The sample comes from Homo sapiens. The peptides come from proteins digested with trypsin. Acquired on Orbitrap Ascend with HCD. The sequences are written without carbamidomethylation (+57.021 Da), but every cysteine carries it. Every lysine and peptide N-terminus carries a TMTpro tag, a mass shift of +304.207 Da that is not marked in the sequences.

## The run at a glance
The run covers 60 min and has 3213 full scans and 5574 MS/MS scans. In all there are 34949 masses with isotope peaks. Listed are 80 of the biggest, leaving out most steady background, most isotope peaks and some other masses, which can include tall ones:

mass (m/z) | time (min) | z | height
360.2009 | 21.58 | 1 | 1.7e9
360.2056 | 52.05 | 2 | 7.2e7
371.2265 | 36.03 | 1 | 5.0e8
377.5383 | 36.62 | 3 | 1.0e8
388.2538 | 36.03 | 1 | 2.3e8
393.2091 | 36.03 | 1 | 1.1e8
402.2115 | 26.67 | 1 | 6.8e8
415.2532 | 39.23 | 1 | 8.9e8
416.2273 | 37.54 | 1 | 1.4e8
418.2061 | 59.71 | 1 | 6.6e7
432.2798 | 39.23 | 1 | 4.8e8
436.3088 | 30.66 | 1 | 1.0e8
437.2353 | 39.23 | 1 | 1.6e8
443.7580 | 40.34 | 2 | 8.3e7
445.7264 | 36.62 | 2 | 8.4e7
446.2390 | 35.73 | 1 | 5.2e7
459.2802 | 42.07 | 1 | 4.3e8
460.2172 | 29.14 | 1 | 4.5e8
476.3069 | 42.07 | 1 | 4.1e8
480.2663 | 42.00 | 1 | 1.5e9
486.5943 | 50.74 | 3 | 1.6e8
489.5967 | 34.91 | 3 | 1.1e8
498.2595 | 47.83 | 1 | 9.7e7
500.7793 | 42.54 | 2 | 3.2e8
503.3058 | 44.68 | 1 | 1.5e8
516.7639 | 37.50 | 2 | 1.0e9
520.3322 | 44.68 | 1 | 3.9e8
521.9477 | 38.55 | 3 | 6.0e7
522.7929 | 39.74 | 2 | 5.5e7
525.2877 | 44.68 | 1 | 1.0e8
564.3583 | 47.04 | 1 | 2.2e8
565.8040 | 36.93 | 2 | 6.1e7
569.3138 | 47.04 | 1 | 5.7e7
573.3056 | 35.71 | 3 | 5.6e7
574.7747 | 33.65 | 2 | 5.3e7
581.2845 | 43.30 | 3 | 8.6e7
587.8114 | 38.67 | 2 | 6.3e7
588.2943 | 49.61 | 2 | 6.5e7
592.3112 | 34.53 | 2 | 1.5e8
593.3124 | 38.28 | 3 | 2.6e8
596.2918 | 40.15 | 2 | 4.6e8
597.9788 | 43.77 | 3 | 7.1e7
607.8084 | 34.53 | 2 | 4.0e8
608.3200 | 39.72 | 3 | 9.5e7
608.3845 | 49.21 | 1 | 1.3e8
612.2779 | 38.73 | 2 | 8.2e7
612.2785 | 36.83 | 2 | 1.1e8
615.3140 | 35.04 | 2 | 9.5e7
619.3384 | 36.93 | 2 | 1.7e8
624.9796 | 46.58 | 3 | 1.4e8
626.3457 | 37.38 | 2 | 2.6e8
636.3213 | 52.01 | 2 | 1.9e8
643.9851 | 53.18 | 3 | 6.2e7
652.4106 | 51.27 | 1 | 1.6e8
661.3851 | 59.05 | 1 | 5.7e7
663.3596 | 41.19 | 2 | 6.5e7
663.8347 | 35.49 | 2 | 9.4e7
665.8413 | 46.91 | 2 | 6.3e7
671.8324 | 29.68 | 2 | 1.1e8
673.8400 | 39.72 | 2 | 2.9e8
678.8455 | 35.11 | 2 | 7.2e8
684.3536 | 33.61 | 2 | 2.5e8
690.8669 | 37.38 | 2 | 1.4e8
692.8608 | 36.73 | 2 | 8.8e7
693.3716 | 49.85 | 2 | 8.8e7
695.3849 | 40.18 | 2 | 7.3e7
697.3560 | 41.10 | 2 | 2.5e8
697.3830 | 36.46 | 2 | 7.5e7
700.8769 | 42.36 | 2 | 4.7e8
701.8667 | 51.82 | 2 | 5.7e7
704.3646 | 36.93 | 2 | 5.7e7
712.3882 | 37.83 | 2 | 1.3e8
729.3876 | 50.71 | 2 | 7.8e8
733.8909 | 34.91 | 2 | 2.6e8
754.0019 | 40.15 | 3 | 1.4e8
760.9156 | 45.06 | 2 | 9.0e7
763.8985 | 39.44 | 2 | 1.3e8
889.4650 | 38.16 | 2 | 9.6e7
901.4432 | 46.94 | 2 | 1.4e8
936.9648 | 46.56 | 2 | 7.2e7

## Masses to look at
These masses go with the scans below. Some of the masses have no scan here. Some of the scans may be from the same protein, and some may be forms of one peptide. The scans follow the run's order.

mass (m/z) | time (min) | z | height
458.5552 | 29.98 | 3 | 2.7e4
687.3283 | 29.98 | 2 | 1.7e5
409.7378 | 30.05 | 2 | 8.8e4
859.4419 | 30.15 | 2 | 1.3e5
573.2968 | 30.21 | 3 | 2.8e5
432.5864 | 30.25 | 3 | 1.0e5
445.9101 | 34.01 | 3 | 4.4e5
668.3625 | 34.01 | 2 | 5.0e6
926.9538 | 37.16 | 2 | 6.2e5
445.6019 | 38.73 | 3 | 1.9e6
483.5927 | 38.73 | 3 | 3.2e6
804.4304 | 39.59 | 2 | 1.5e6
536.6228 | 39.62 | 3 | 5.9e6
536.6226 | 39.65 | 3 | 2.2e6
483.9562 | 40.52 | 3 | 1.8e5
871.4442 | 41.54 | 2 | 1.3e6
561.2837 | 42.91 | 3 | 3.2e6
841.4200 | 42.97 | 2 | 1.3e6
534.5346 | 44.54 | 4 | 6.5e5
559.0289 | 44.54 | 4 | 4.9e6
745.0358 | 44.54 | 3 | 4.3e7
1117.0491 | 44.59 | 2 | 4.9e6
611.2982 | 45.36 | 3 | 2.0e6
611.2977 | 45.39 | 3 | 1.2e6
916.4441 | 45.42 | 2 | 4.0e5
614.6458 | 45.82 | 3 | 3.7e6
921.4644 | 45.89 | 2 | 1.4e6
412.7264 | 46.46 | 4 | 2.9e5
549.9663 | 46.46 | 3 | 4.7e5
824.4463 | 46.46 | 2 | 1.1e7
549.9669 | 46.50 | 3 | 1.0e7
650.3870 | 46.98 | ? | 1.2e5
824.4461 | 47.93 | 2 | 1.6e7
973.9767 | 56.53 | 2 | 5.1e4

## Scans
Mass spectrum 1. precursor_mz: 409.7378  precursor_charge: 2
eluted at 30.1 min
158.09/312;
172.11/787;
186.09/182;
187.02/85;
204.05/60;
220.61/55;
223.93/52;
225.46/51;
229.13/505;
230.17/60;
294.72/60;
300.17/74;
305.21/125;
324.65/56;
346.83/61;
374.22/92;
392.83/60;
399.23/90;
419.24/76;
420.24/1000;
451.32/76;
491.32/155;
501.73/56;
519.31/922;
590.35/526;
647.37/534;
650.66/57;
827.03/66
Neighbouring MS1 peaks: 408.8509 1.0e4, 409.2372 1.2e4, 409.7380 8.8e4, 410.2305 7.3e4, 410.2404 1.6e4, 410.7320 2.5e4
Assignment: none found

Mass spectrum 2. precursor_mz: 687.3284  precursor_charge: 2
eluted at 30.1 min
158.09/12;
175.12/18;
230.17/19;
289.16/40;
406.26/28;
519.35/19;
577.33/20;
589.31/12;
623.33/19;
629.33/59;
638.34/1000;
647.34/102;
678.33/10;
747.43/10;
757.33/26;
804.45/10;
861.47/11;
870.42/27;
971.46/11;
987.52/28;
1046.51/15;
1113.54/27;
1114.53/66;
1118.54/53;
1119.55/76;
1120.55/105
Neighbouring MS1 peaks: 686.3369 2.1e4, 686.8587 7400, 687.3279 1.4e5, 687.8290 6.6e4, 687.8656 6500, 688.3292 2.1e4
Assignment: TLGGGGGGGS[Phospho]GGR
ID confidence: almost certain
Peak labels: y1 (175.12), y3 (289.16), b1 (406.26), b2 (519.35), b6 (747.43), b7 (804.45), b8 (861.47), y1-NH3 (158.09), y11-H3PO4 (757.33), y12-H3PO4 (870.42), b10-H3PO4 (987.52), p-H3PO4++ (638.34)

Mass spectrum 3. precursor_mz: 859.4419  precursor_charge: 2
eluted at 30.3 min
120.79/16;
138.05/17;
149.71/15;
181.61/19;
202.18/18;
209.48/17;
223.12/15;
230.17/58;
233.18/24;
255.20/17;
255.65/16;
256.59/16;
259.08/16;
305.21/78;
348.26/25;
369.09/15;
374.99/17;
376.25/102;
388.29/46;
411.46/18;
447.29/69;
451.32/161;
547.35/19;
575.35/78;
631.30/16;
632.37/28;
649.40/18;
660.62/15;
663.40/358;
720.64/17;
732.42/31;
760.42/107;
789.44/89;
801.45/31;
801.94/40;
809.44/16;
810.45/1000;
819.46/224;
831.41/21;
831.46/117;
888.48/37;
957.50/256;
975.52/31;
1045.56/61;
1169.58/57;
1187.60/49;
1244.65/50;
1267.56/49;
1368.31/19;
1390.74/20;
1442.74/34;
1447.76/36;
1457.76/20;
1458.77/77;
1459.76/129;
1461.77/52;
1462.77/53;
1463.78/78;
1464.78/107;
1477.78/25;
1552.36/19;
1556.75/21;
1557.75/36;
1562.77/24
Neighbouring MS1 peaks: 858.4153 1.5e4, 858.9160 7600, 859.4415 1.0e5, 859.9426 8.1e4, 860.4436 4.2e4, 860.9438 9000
Assignment: AAQGQAGS[Phospho]PDK
ID confidence: almost certain
Peak labels: y1 (451.32), y3 (663.40), b1 (376.25), b2 (447.29), b3 (575.35), b4 (632.37), b5 (760.42), b6 (831.46), b7 (888.48), b10 (1267.56), y4-H3PO4 (732.42), y5-H3PO4 (789.44), y8-H3PO4 (1045.56), y10-H3PO4 (1244.65), b8-H3PO4 (957.50), b10-H3PO4 (1169.58), a1 (348.26), a3 (547.35), p-H3PO4++ (810.45), tag ion (305.21)

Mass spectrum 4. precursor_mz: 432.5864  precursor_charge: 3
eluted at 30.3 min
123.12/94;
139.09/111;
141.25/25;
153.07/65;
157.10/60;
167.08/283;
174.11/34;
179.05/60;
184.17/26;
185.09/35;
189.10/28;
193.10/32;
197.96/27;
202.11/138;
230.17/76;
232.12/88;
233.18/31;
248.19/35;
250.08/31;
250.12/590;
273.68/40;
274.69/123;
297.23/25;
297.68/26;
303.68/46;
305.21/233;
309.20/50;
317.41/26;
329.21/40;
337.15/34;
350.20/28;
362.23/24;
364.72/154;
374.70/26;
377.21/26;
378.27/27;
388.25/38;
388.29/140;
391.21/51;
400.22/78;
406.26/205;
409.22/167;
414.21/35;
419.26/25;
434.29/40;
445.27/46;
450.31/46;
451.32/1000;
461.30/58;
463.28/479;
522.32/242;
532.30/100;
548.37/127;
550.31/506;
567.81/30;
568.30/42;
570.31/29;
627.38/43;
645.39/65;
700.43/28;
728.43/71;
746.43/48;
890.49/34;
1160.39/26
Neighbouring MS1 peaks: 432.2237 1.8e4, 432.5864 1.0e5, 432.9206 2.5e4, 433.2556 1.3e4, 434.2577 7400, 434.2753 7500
Assignment: TGSES[Dehydrated]PK
ID confidence: highly likely
Peak labels: y1 (451.32), y2 (548.37), y2++ (274.69), y3++ (309.20), y4 (746.43), y6 (890.49), b1 (406.26), b2 (463.28), b3 (550.31), y1-NH3 (434.29), y4-H2O (728.43), y4-H2O++ (364.72), b2-H2O (445.27), b3-H2O (532.30), a1 (378.27), a3 (522.32), internal S[Dehydrated]P-CO (139.09), internal S[Dehydrated]P (167.08), tag ion (305.21)

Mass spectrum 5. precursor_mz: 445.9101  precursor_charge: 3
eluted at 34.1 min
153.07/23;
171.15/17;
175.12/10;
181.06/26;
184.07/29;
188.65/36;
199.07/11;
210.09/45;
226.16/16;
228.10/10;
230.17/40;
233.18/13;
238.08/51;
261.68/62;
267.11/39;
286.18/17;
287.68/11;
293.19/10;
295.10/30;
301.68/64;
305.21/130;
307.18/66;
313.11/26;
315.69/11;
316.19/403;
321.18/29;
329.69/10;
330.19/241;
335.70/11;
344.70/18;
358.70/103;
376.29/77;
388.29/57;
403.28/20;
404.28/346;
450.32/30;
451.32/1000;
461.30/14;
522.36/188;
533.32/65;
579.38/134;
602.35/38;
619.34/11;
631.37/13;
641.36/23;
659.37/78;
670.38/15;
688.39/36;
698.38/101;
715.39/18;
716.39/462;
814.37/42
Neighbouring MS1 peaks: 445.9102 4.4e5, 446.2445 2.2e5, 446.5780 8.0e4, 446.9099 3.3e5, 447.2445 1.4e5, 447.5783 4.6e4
Assignment: VES[Phospho]GGAK
ID confidence: almost certain
Peak labels: y1 (451.32), y1++ (226.16), y2 (522.36), y2++ (261.68), y3 (579.38), b1 (404.28), b2 (533.32), b5 (814.37), b3-H3PO4 (602.35), b4-H3PO4 (659.37), b5-H3PO4 (716.39), a1 (376.29), tag ion (305.21)

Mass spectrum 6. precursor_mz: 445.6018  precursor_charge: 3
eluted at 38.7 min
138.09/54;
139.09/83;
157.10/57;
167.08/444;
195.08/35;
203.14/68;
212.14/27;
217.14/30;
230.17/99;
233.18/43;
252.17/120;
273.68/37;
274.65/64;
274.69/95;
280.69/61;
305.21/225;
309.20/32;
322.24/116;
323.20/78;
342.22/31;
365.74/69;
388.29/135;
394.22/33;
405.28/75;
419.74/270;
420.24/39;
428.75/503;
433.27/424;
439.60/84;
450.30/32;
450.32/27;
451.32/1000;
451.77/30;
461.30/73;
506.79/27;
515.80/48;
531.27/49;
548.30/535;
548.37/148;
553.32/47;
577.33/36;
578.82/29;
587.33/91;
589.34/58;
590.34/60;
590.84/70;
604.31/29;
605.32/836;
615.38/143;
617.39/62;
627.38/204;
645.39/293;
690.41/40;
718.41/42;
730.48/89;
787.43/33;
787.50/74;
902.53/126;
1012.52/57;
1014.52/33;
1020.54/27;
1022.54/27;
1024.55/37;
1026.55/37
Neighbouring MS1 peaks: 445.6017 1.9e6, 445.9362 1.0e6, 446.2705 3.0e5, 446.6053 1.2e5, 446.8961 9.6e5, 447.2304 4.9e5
Assignment: GAAEGPPK
ID confidence: more likely than not
Peak labels: y1 (451.32), y2 (548.37), y2++ (274.69), y6 (902.53), y6++ (451.77), b2 (433.27), b6 (787.43), a2 (405.28), p-H2O+++ (439.60), tag ion (305.21)

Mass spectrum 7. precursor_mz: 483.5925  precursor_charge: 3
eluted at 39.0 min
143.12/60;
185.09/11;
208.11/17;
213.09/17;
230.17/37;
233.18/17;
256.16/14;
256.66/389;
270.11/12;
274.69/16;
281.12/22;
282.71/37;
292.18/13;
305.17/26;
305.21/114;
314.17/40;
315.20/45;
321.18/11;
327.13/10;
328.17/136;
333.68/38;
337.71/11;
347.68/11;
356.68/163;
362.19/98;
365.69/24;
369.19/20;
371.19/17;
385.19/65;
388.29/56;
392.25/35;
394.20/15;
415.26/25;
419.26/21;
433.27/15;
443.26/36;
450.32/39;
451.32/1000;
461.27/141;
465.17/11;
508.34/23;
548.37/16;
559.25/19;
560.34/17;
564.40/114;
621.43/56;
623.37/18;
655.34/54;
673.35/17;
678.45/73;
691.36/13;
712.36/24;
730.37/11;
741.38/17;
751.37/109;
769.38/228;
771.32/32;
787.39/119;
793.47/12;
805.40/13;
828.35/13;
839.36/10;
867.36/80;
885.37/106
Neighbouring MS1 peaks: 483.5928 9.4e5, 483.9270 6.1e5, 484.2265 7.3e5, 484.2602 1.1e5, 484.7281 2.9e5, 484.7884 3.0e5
Assignment: SS[Phospho]PDGGLK
ID confidence: almost certain
Peak labels: y1 (451.32), y2 (564.40), y2++ (282.71), y3 (621.43), y4 (678.45), y5 (793.47), b1 (392.25), b2 (559.25), b4 (771.32), b5 (828.35), b6 (885.37), b2-H3PO4 (461.27), b4-H3PO4 (673.35), b5-H3PO4 (730.37), b6-H3PO4 (787.39), b6-H2O (867.36), internal PD-CO (185.09), internal PD (213.09), internal PDG (270.11), internal PDGG (327.13), tag ion (305.21)

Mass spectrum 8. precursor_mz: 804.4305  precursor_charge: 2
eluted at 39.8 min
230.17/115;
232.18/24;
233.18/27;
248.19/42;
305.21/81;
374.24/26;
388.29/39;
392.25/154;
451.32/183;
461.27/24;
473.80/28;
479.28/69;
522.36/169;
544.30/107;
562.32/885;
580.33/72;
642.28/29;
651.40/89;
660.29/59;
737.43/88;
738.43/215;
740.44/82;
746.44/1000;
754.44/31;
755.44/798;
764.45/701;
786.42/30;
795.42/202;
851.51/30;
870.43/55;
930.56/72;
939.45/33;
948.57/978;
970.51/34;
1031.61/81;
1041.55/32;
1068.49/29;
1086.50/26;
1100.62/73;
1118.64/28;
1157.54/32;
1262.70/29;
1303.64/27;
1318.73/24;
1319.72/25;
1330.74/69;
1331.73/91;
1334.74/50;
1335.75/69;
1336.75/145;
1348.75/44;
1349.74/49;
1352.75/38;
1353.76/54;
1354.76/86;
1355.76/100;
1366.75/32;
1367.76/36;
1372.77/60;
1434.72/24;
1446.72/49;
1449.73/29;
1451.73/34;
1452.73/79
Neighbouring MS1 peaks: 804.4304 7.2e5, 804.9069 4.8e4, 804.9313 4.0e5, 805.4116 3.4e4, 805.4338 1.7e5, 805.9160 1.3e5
Assignment: SST[Phospho]PLSEAK
ID confidence: almost certain
Peak labels: y1 (451.32), y2 (522.36), y3 (651.40), y4 (738.43), y5 (851.51), y6 (948.57), b1 (392.25), b2 (479.28), b3 (660.29), b5 (870.43), b7 (1086.50), b8 (1157.54), y6-H2O (930.56), y7-H3PO4 (1031.61), y8-H3PO4 (1118.64), b2-H2O (461.27), b3-H3PO4 (562.32), b3-H2O (642.28), b6-H2O (939.45), b7-H2O (1068.49), p-H3PO4++ (755.44), p-H2O++ (795.42), tag ion (305.21)

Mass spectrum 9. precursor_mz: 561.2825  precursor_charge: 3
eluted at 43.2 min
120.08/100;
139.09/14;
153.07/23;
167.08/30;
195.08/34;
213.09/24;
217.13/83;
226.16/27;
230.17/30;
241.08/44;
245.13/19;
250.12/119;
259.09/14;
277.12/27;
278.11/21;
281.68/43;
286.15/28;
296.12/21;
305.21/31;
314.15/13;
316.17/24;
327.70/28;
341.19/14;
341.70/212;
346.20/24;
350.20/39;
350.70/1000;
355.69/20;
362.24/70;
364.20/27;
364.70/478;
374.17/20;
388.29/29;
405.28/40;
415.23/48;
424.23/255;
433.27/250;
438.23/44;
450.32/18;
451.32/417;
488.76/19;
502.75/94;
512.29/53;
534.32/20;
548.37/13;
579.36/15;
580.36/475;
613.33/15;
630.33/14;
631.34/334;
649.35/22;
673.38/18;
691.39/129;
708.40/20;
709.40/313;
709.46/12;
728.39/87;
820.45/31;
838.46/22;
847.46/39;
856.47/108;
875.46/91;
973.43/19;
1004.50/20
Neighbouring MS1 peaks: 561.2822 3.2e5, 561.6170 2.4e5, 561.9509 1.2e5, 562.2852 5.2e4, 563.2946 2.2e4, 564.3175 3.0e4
Assignment: GAES[Phospho]PFEEK
ID confidence: almost certain
Peak labels: y1 (451.32), y1++ (226.16), y2 (580.36), y3 (709.40), y4 (856.47), b1 (362.24), b2 (433.27), b6 (973.43), y2-H2O++ (281.68), y3-H2O (691.39), y3-H2O++ (346.20), y4-H2O (838.46), b4-H3PO4 (631.34), b5-H3PO4 (728.39), b6-H3PO4 (875.46), b7-H3PO4 (1004.50), a2 (405.28), a3 (534.32), internal PF-CO (217.13), internal EE-H2O (241.08), internal PF (245.13), internal EE (259.09), internal FE (277.12), internal PFE (374.17), imm F (120.08), tag ion (305.21)

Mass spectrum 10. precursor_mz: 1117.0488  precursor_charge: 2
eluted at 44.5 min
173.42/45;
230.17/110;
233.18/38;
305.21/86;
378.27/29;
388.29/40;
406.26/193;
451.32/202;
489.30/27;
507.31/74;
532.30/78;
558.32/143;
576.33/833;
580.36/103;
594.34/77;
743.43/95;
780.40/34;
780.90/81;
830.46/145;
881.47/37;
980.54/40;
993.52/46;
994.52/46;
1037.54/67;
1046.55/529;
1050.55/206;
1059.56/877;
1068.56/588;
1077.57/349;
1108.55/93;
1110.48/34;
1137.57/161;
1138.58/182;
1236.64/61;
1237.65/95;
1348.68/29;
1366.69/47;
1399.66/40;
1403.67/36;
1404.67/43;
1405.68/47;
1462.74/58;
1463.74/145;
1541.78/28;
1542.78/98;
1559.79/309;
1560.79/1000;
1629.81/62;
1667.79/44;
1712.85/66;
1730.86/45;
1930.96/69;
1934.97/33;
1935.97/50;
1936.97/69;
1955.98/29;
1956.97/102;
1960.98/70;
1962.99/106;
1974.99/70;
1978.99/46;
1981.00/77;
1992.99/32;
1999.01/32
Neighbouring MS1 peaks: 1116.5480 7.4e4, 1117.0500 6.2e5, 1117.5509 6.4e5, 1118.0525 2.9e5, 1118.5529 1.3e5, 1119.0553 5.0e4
Assignment: TTS[Phospho]PPEVSGYSYEK
ID confidence: almost certain
Peak labels: y1 (451.32), y2 (580.36), y3 (743.43), y4 (830.46), y5 (993.52), y6 (1050.55), y7 (1137.57), y8 (1236.64), y10 (1462.74), y11 (1559.79), y11++ (780.40), b1 (406.26), b2 (507.31), y11-H2O (1541.78), b2-H2O (489.30), b3-H3PO4 (576.33), a1 (378.27), p-NH3++ (1108.55), tag ion (305.21), y5 isotope (994.52), y7 isotope (1138.58)

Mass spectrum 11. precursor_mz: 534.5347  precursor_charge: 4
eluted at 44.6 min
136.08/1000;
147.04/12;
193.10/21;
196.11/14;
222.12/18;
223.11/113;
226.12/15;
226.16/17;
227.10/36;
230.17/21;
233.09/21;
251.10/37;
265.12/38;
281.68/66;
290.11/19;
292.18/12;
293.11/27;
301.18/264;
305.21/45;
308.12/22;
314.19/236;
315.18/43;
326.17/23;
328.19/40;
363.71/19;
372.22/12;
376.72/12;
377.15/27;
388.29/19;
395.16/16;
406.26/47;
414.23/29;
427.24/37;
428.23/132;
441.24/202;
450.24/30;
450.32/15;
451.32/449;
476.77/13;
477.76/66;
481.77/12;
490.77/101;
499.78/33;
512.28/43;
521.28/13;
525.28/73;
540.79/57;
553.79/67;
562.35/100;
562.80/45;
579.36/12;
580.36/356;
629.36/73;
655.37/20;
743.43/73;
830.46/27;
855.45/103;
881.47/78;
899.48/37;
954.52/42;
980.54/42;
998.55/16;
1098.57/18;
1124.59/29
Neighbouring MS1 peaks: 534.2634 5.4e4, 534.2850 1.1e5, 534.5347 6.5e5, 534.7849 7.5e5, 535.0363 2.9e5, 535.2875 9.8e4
Compared with scan 10, this peptide measures about 97.97 Da lighter. Shared peaks include that scan's b1, y1, y2, y3 and y4.
Assignment: TTS[Dehydrated]PPEVSGYSYEK
ID confidence: more likely than not
Could also be: TT[Dehydrated]SPPEVSGYSYEK (less likely)
Peak labels (best match): y1 (451.32), y1++ (226.16), y2 (580.36), y3 (743.43), y3++ (372.22), y4 (830.46), b1 (406.26), b6 (899.48), b7 (998.55), y2-H2O (562.35), y2-H2O++ (281.68), b4-H2O (655.37), b6-H2O (881.47), b7-H2O (980.54), b9-H2O (1124.59), internal YS-CO (223.11), internal PE (227.10), internal YS-H2O (233.09), internal YS (251.10), internal YE-CO (265.12), internal SGY-H2O (290.11), internal YE (293.11), internal SGY (308.12), internal PEV (326.17), internal SGYS (395.16), imm Y (136.08), tag ion (305.21)

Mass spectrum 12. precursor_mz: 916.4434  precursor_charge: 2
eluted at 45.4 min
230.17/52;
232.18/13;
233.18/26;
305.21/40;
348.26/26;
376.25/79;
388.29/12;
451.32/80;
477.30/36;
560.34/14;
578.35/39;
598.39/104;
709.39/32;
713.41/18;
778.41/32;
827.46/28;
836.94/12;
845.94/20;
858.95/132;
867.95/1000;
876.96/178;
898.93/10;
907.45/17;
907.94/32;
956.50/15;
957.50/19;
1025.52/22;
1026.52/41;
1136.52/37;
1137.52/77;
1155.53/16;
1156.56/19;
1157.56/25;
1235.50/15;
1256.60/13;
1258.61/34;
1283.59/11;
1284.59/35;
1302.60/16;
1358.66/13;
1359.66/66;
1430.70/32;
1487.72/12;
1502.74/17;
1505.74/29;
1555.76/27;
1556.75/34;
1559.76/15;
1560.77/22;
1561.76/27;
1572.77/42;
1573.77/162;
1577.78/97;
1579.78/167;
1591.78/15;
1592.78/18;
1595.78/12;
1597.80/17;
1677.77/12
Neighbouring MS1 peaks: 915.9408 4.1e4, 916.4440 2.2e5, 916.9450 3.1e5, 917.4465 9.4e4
Assignment: ATTMS[Phospho]ENDFK
ID confidence: almost certain
Peak labels: y1 (451.32), y2 (598.39), y3 (713.41), y4 (827.46), y5 (956.50), b1 (376.25), b2 (477.30), b3 (578.35), b4 (709.39), y6-H3PO4 (1025.52), y7-H3PO4 (1156.56), y9-H3PO4 (1358.66), b3-H2O (560.34), b5-H3PO4 (778.41), b8-H3PO4 (1136.52), b9-H3PO4 (1283.59), a1 (348.26), tag ion (305.21), y7-H3PO4 isotope (1157.56)

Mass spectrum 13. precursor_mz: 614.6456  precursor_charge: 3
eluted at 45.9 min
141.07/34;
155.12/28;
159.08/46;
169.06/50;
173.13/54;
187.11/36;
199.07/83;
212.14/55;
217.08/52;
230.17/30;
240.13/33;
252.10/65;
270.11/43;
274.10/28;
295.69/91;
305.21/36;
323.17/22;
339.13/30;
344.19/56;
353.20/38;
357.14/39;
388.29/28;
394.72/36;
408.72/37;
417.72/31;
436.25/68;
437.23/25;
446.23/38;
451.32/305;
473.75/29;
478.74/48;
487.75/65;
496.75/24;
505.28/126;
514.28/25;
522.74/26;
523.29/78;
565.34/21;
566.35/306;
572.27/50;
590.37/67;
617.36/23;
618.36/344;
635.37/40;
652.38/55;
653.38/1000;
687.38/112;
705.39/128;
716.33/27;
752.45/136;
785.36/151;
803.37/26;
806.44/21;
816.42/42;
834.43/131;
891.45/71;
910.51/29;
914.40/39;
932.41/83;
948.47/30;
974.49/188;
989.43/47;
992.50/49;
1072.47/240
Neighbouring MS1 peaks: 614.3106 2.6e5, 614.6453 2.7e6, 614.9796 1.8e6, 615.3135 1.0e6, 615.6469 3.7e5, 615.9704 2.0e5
Assignment: MS[Phospho]ISEGTVSDK
ID confidence: almost certain
Peak labels: y1 (451.32), y2 (566.35), y3 (653.38), y4 (752.45), y6 (910.51), b1 (436.25), b3 (716.33), b4 (803.37), b5 (932.41), b6 (989.43), y3-H2O (635.37), b2-H3PO4 (505.28), b3-H3PO4 (618.36), b4-H3PO4 (705.39), b4-H2O (785.36), b5-H3PO4 (834.43), b5-H2O (914.40), b6-H3PO4 (891.45), b7-H3PO4 (992.50), b7-H2O (1072.47), internal GT-H2O (141.07), internal GT (159.08), internal VS (187.11), internal SE-H2O (199.07), internal SE (217.08), internal SEG (274.10), tag ion (305.21)

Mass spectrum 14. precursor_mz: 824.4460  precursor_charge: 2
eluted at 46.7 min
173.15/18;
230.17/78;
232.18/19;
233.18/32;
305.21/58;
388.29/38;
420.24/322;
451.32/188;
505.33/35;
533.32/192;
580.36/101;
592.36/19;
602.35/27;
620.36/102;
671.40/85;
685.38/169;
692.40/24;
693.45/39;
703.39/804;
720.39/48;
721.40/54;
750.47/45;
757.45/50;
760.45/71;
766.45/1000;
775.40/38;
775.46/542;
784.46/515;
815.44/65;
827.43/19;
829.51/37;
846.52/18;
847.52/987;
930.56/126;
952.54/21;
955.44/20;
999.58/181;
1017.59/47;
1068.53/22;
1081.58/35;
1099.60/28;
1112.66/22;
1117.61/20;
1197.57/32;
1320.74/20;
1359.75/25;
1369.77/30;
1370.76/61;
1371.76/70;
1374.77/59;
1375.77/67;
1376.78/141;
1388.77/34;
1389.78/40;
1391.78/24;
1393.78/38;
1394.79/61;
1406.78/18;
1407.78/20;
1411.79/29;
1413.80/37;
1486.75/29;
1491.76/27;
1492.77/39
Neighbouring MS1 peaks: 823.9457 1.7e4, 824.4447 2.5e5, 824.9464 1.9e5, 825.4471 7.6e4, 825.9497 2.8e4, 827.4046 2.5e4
Assignment: DLST[Phospho]PGLEK
ID confidence: almost certain
Peak labels: y1 (451.32), y2 (580.36), y3 (693.45), y4 (750.47), y5 (847.52), b1 (420.24), b2 (533.32), b3 (620.36), b6 (955.44), b7 (1068.53), b8 (1197.57), y5-H2O (829.51), y6-H3PO4 (930.56), y7-H3PO4 (1017.59), b3-H2O (602.35), b4-H3PO4 (703.39), b8-H3PO4 (1099.60), a2 (505.33), a3 (592.36), p-H3PO4++ (775.46), p-H2O++ (815.44), tag ion (305.21)

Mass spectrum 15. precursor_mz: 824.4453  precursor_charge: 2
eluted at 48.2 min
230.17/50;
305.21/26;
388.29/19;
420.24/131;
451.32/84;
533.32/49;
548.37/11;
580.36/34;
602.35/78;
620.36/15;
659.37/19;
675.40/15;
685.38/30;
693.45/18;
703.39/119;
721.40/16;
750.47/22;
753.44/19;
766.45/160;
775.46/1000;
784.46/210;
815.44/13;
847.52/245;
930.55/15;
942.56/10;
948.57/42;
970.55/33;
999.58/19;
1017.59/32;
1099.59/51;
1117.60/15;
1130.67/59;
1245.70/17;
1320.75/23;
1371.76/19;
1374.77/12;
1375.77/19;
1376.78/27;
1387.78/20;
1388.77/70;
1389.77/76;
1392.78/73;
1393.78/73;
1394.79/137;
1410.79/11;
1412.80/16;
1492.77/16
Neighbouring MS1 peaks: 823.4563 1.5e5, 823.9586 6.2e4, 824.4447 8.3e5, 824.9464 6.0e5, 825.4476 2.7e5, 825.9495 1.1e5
The same precursor as scan 14. Recurring here: scan 14's b1, b2, b3, y1, y2, y3, y4 and y5.
Assignment: DLST[Phospho]PGLEK
ID confidence: about even
Could also be: DLS[Phospho]TPGLEK (about even)
Peak labels (best match): y1 (451.32), y2 (580.36), y3 (693.45), y4 (750.47), y5 (847.52), b1 (420.24), b2 (533.32), b3 (620.36), y6-H3PO4 (930.55), y7-H3PO4 (1017.59), y8-H3PO4 (1130.67), b3-H2O (602.35), b4-H3PO4 (703.39), b7-H3PO4 (970.55), b8-H3PO4 (1099.59), p-H3PO4++ (775.46), p-H2O++ (815.44), tag ion (305.21)

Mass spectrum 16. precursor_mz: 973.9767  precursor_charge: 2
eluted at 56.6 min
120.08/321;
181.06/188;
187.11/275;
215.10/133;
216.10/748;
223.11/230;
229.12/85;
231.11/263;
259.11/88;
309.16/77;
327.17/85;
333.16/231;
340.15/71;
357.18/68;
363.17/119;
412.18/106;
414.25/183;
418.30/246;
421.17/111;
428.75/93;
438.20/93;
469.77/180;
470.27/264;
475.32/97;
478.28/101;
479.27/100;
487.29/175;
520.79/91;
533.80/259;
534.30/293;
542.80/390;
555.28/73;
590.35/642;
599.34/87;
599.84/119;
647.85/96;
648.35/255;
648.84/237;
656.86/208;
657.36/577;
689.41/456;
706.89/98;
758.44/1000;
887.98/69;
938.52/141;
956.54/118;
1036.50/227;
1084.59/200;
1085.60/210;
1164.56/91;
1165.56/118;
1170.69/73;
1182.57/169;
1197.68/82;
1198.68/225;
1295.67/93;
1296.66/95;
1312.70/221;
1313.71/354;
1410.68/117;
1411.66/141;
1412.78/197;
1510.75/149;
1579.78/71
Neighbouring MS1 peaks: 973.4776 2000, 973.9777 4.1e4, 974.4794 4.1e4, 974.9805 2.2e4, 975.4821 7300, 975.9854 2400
Assignment: LGDVS[Phospho]PTQIDVSQFG
ID confidence: almost certain
Peak labels: y2 (223.11), y4 (438.20), b1 (418.30), b2 (475.32), b3 (590.35), b4 (689.41), b8 (1182.57), b10 (1410.68), y3-H2O (333.16), y4-NH3 (421.17), b5-H3PO4 (758.44), b7-H3PO4 (956.54), b7-H2O (1036.50), b8-H3PO4 (1084.59), b8-H2O (1164.56), b9-H3PO4 (1197.68), b10-H3PO4 (1312.70), internal PTQ-H2O (309.16), internal PTQ (327.17), internal QID (357.18), internal SQF (363.17), internal PTQID (555.28), imm F (120.08), b8-H3PO4 isotope (1085.60), b8-H2O isotope (1165.56), b10-H3PO4 isotope (1313.71)

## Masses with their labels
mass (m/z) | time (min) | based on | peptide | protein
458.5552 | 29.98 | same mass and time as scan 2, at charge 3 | TLGGGGGGGS[Phospho]GGR | SRCIN1
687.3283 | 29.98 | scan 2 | TLGGGGGGGS[Phospho]GGR | SRCIN1
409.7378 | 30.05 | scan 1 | unknown | -
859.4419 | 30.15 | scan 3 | AAQGQAGS[Phospho]PDK | SRCIN1
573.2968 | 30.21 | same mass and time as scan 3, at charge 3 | AAQGQAGS[Phospho]PDK | SRCIN1
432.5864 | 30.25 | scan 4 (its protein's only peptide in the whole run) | TGSES[Dehydrated]PK | AXIN1 (rests on one peptide)
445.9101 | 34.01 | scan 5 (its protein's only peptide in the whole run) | VES[Phospho]GGAK | CASC3 (rests on one peptide)
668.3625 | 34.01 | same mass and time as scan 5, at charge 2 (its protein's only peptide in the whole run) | VES[Phospho]GGAK | CASC3 (rests on one peptide)
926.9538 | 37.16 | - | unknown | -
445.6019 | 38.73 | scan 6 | GAAEGPPK (uncertain) | PRRC2A, if the peptide is right
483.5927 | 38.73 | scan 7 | SS[Phospho]PDGGLK | PRRC2A
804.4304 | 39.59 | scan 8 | SST[Phospho]PLSEAK | MAP1B
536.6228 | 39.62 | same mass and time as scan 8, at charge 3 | SST[Phospho]PLSEAK | MAP1B
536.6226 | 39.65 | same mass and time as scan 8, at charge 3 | SST[Phospho]PLSEAK | MAP1B
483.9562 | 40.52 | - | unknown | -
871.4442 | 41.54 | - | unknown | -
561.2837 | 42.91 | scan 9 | GAES[Phospho]PFEEK | MAP1B
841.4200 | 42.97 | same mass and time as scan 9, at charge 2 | GAES[Phospho]PFEEK | MAP1B
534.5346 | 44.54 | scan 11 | TTS[Dehydrated]PPEVSGYSYEK (site uncertain) | MAP1B
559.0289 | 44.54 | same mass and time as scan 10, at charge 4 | TTS[Phospho]PPEVSGYSYEK | MAP1B
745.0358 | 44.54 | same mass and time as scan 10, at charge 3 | TTS[Phospho]PPEVSGYSYEK | MAP1B
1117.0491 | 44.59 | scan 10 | TTS[Phospho]PPEVSGYSYEK | MAP1B
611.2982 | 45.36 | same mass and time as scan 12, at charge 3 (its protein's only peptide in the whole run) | ATTMS[Phospho]ENDFK | JAM2 (rests on one peptide)
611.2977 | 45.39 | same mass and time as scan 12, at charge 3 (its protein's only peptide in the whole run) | ATTMS[Phospho]ENDFK | JAM2 (rests on one peptide)
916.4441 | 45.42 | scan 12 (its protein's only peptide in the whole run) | ATTMS[Phospho]ENDFK | JAM2 (rests on one peptide)
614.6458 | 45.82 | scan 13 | MS[Phospho]ISEGTVSDK | MAP1B
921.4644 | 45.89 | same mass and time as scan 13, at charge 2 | MS[Phospho]ISEGTVSDK | MAP1B
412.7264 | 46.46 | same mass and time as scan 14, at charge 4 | DLST[Phospho]PGLEK | MAP1B
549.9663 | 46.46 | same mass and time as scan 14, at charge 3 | DLST[Phospho]PGLEK | MAP1B
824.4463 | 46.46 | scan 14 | DLST[Phospho]PGLEK | MAP1B
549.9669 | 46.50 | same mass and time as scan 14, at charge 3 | DLST[Phospho]PGLEK | MAP1B
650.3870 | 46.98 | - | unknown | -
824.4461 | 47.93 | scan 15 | DLST[Phospho]PGLEK (site uncertain) | MAP1B
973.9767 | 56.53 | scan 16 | LGDVS[Phospho]PTQIDVSQFG | MAP1B

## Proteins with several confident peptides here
- Scans 2 and 3: 2 peptides of SRC kinase signaling inhibitor 1 (SRCIN1, Q9C0H9). These scans cover residues 30-42 and 1111-1121 of its 1183 residues.
- Scans 8, 9, 10, 11, 13, 14, 15 and 16: 6 peptides of Microtubule-associated protein 1B (MAP1B, P46821). These scans cover residues 742-750, 1424-1432, 1497-1511, 1519-1529, 1850-1858 and 1963-1976 of its 2468 residues.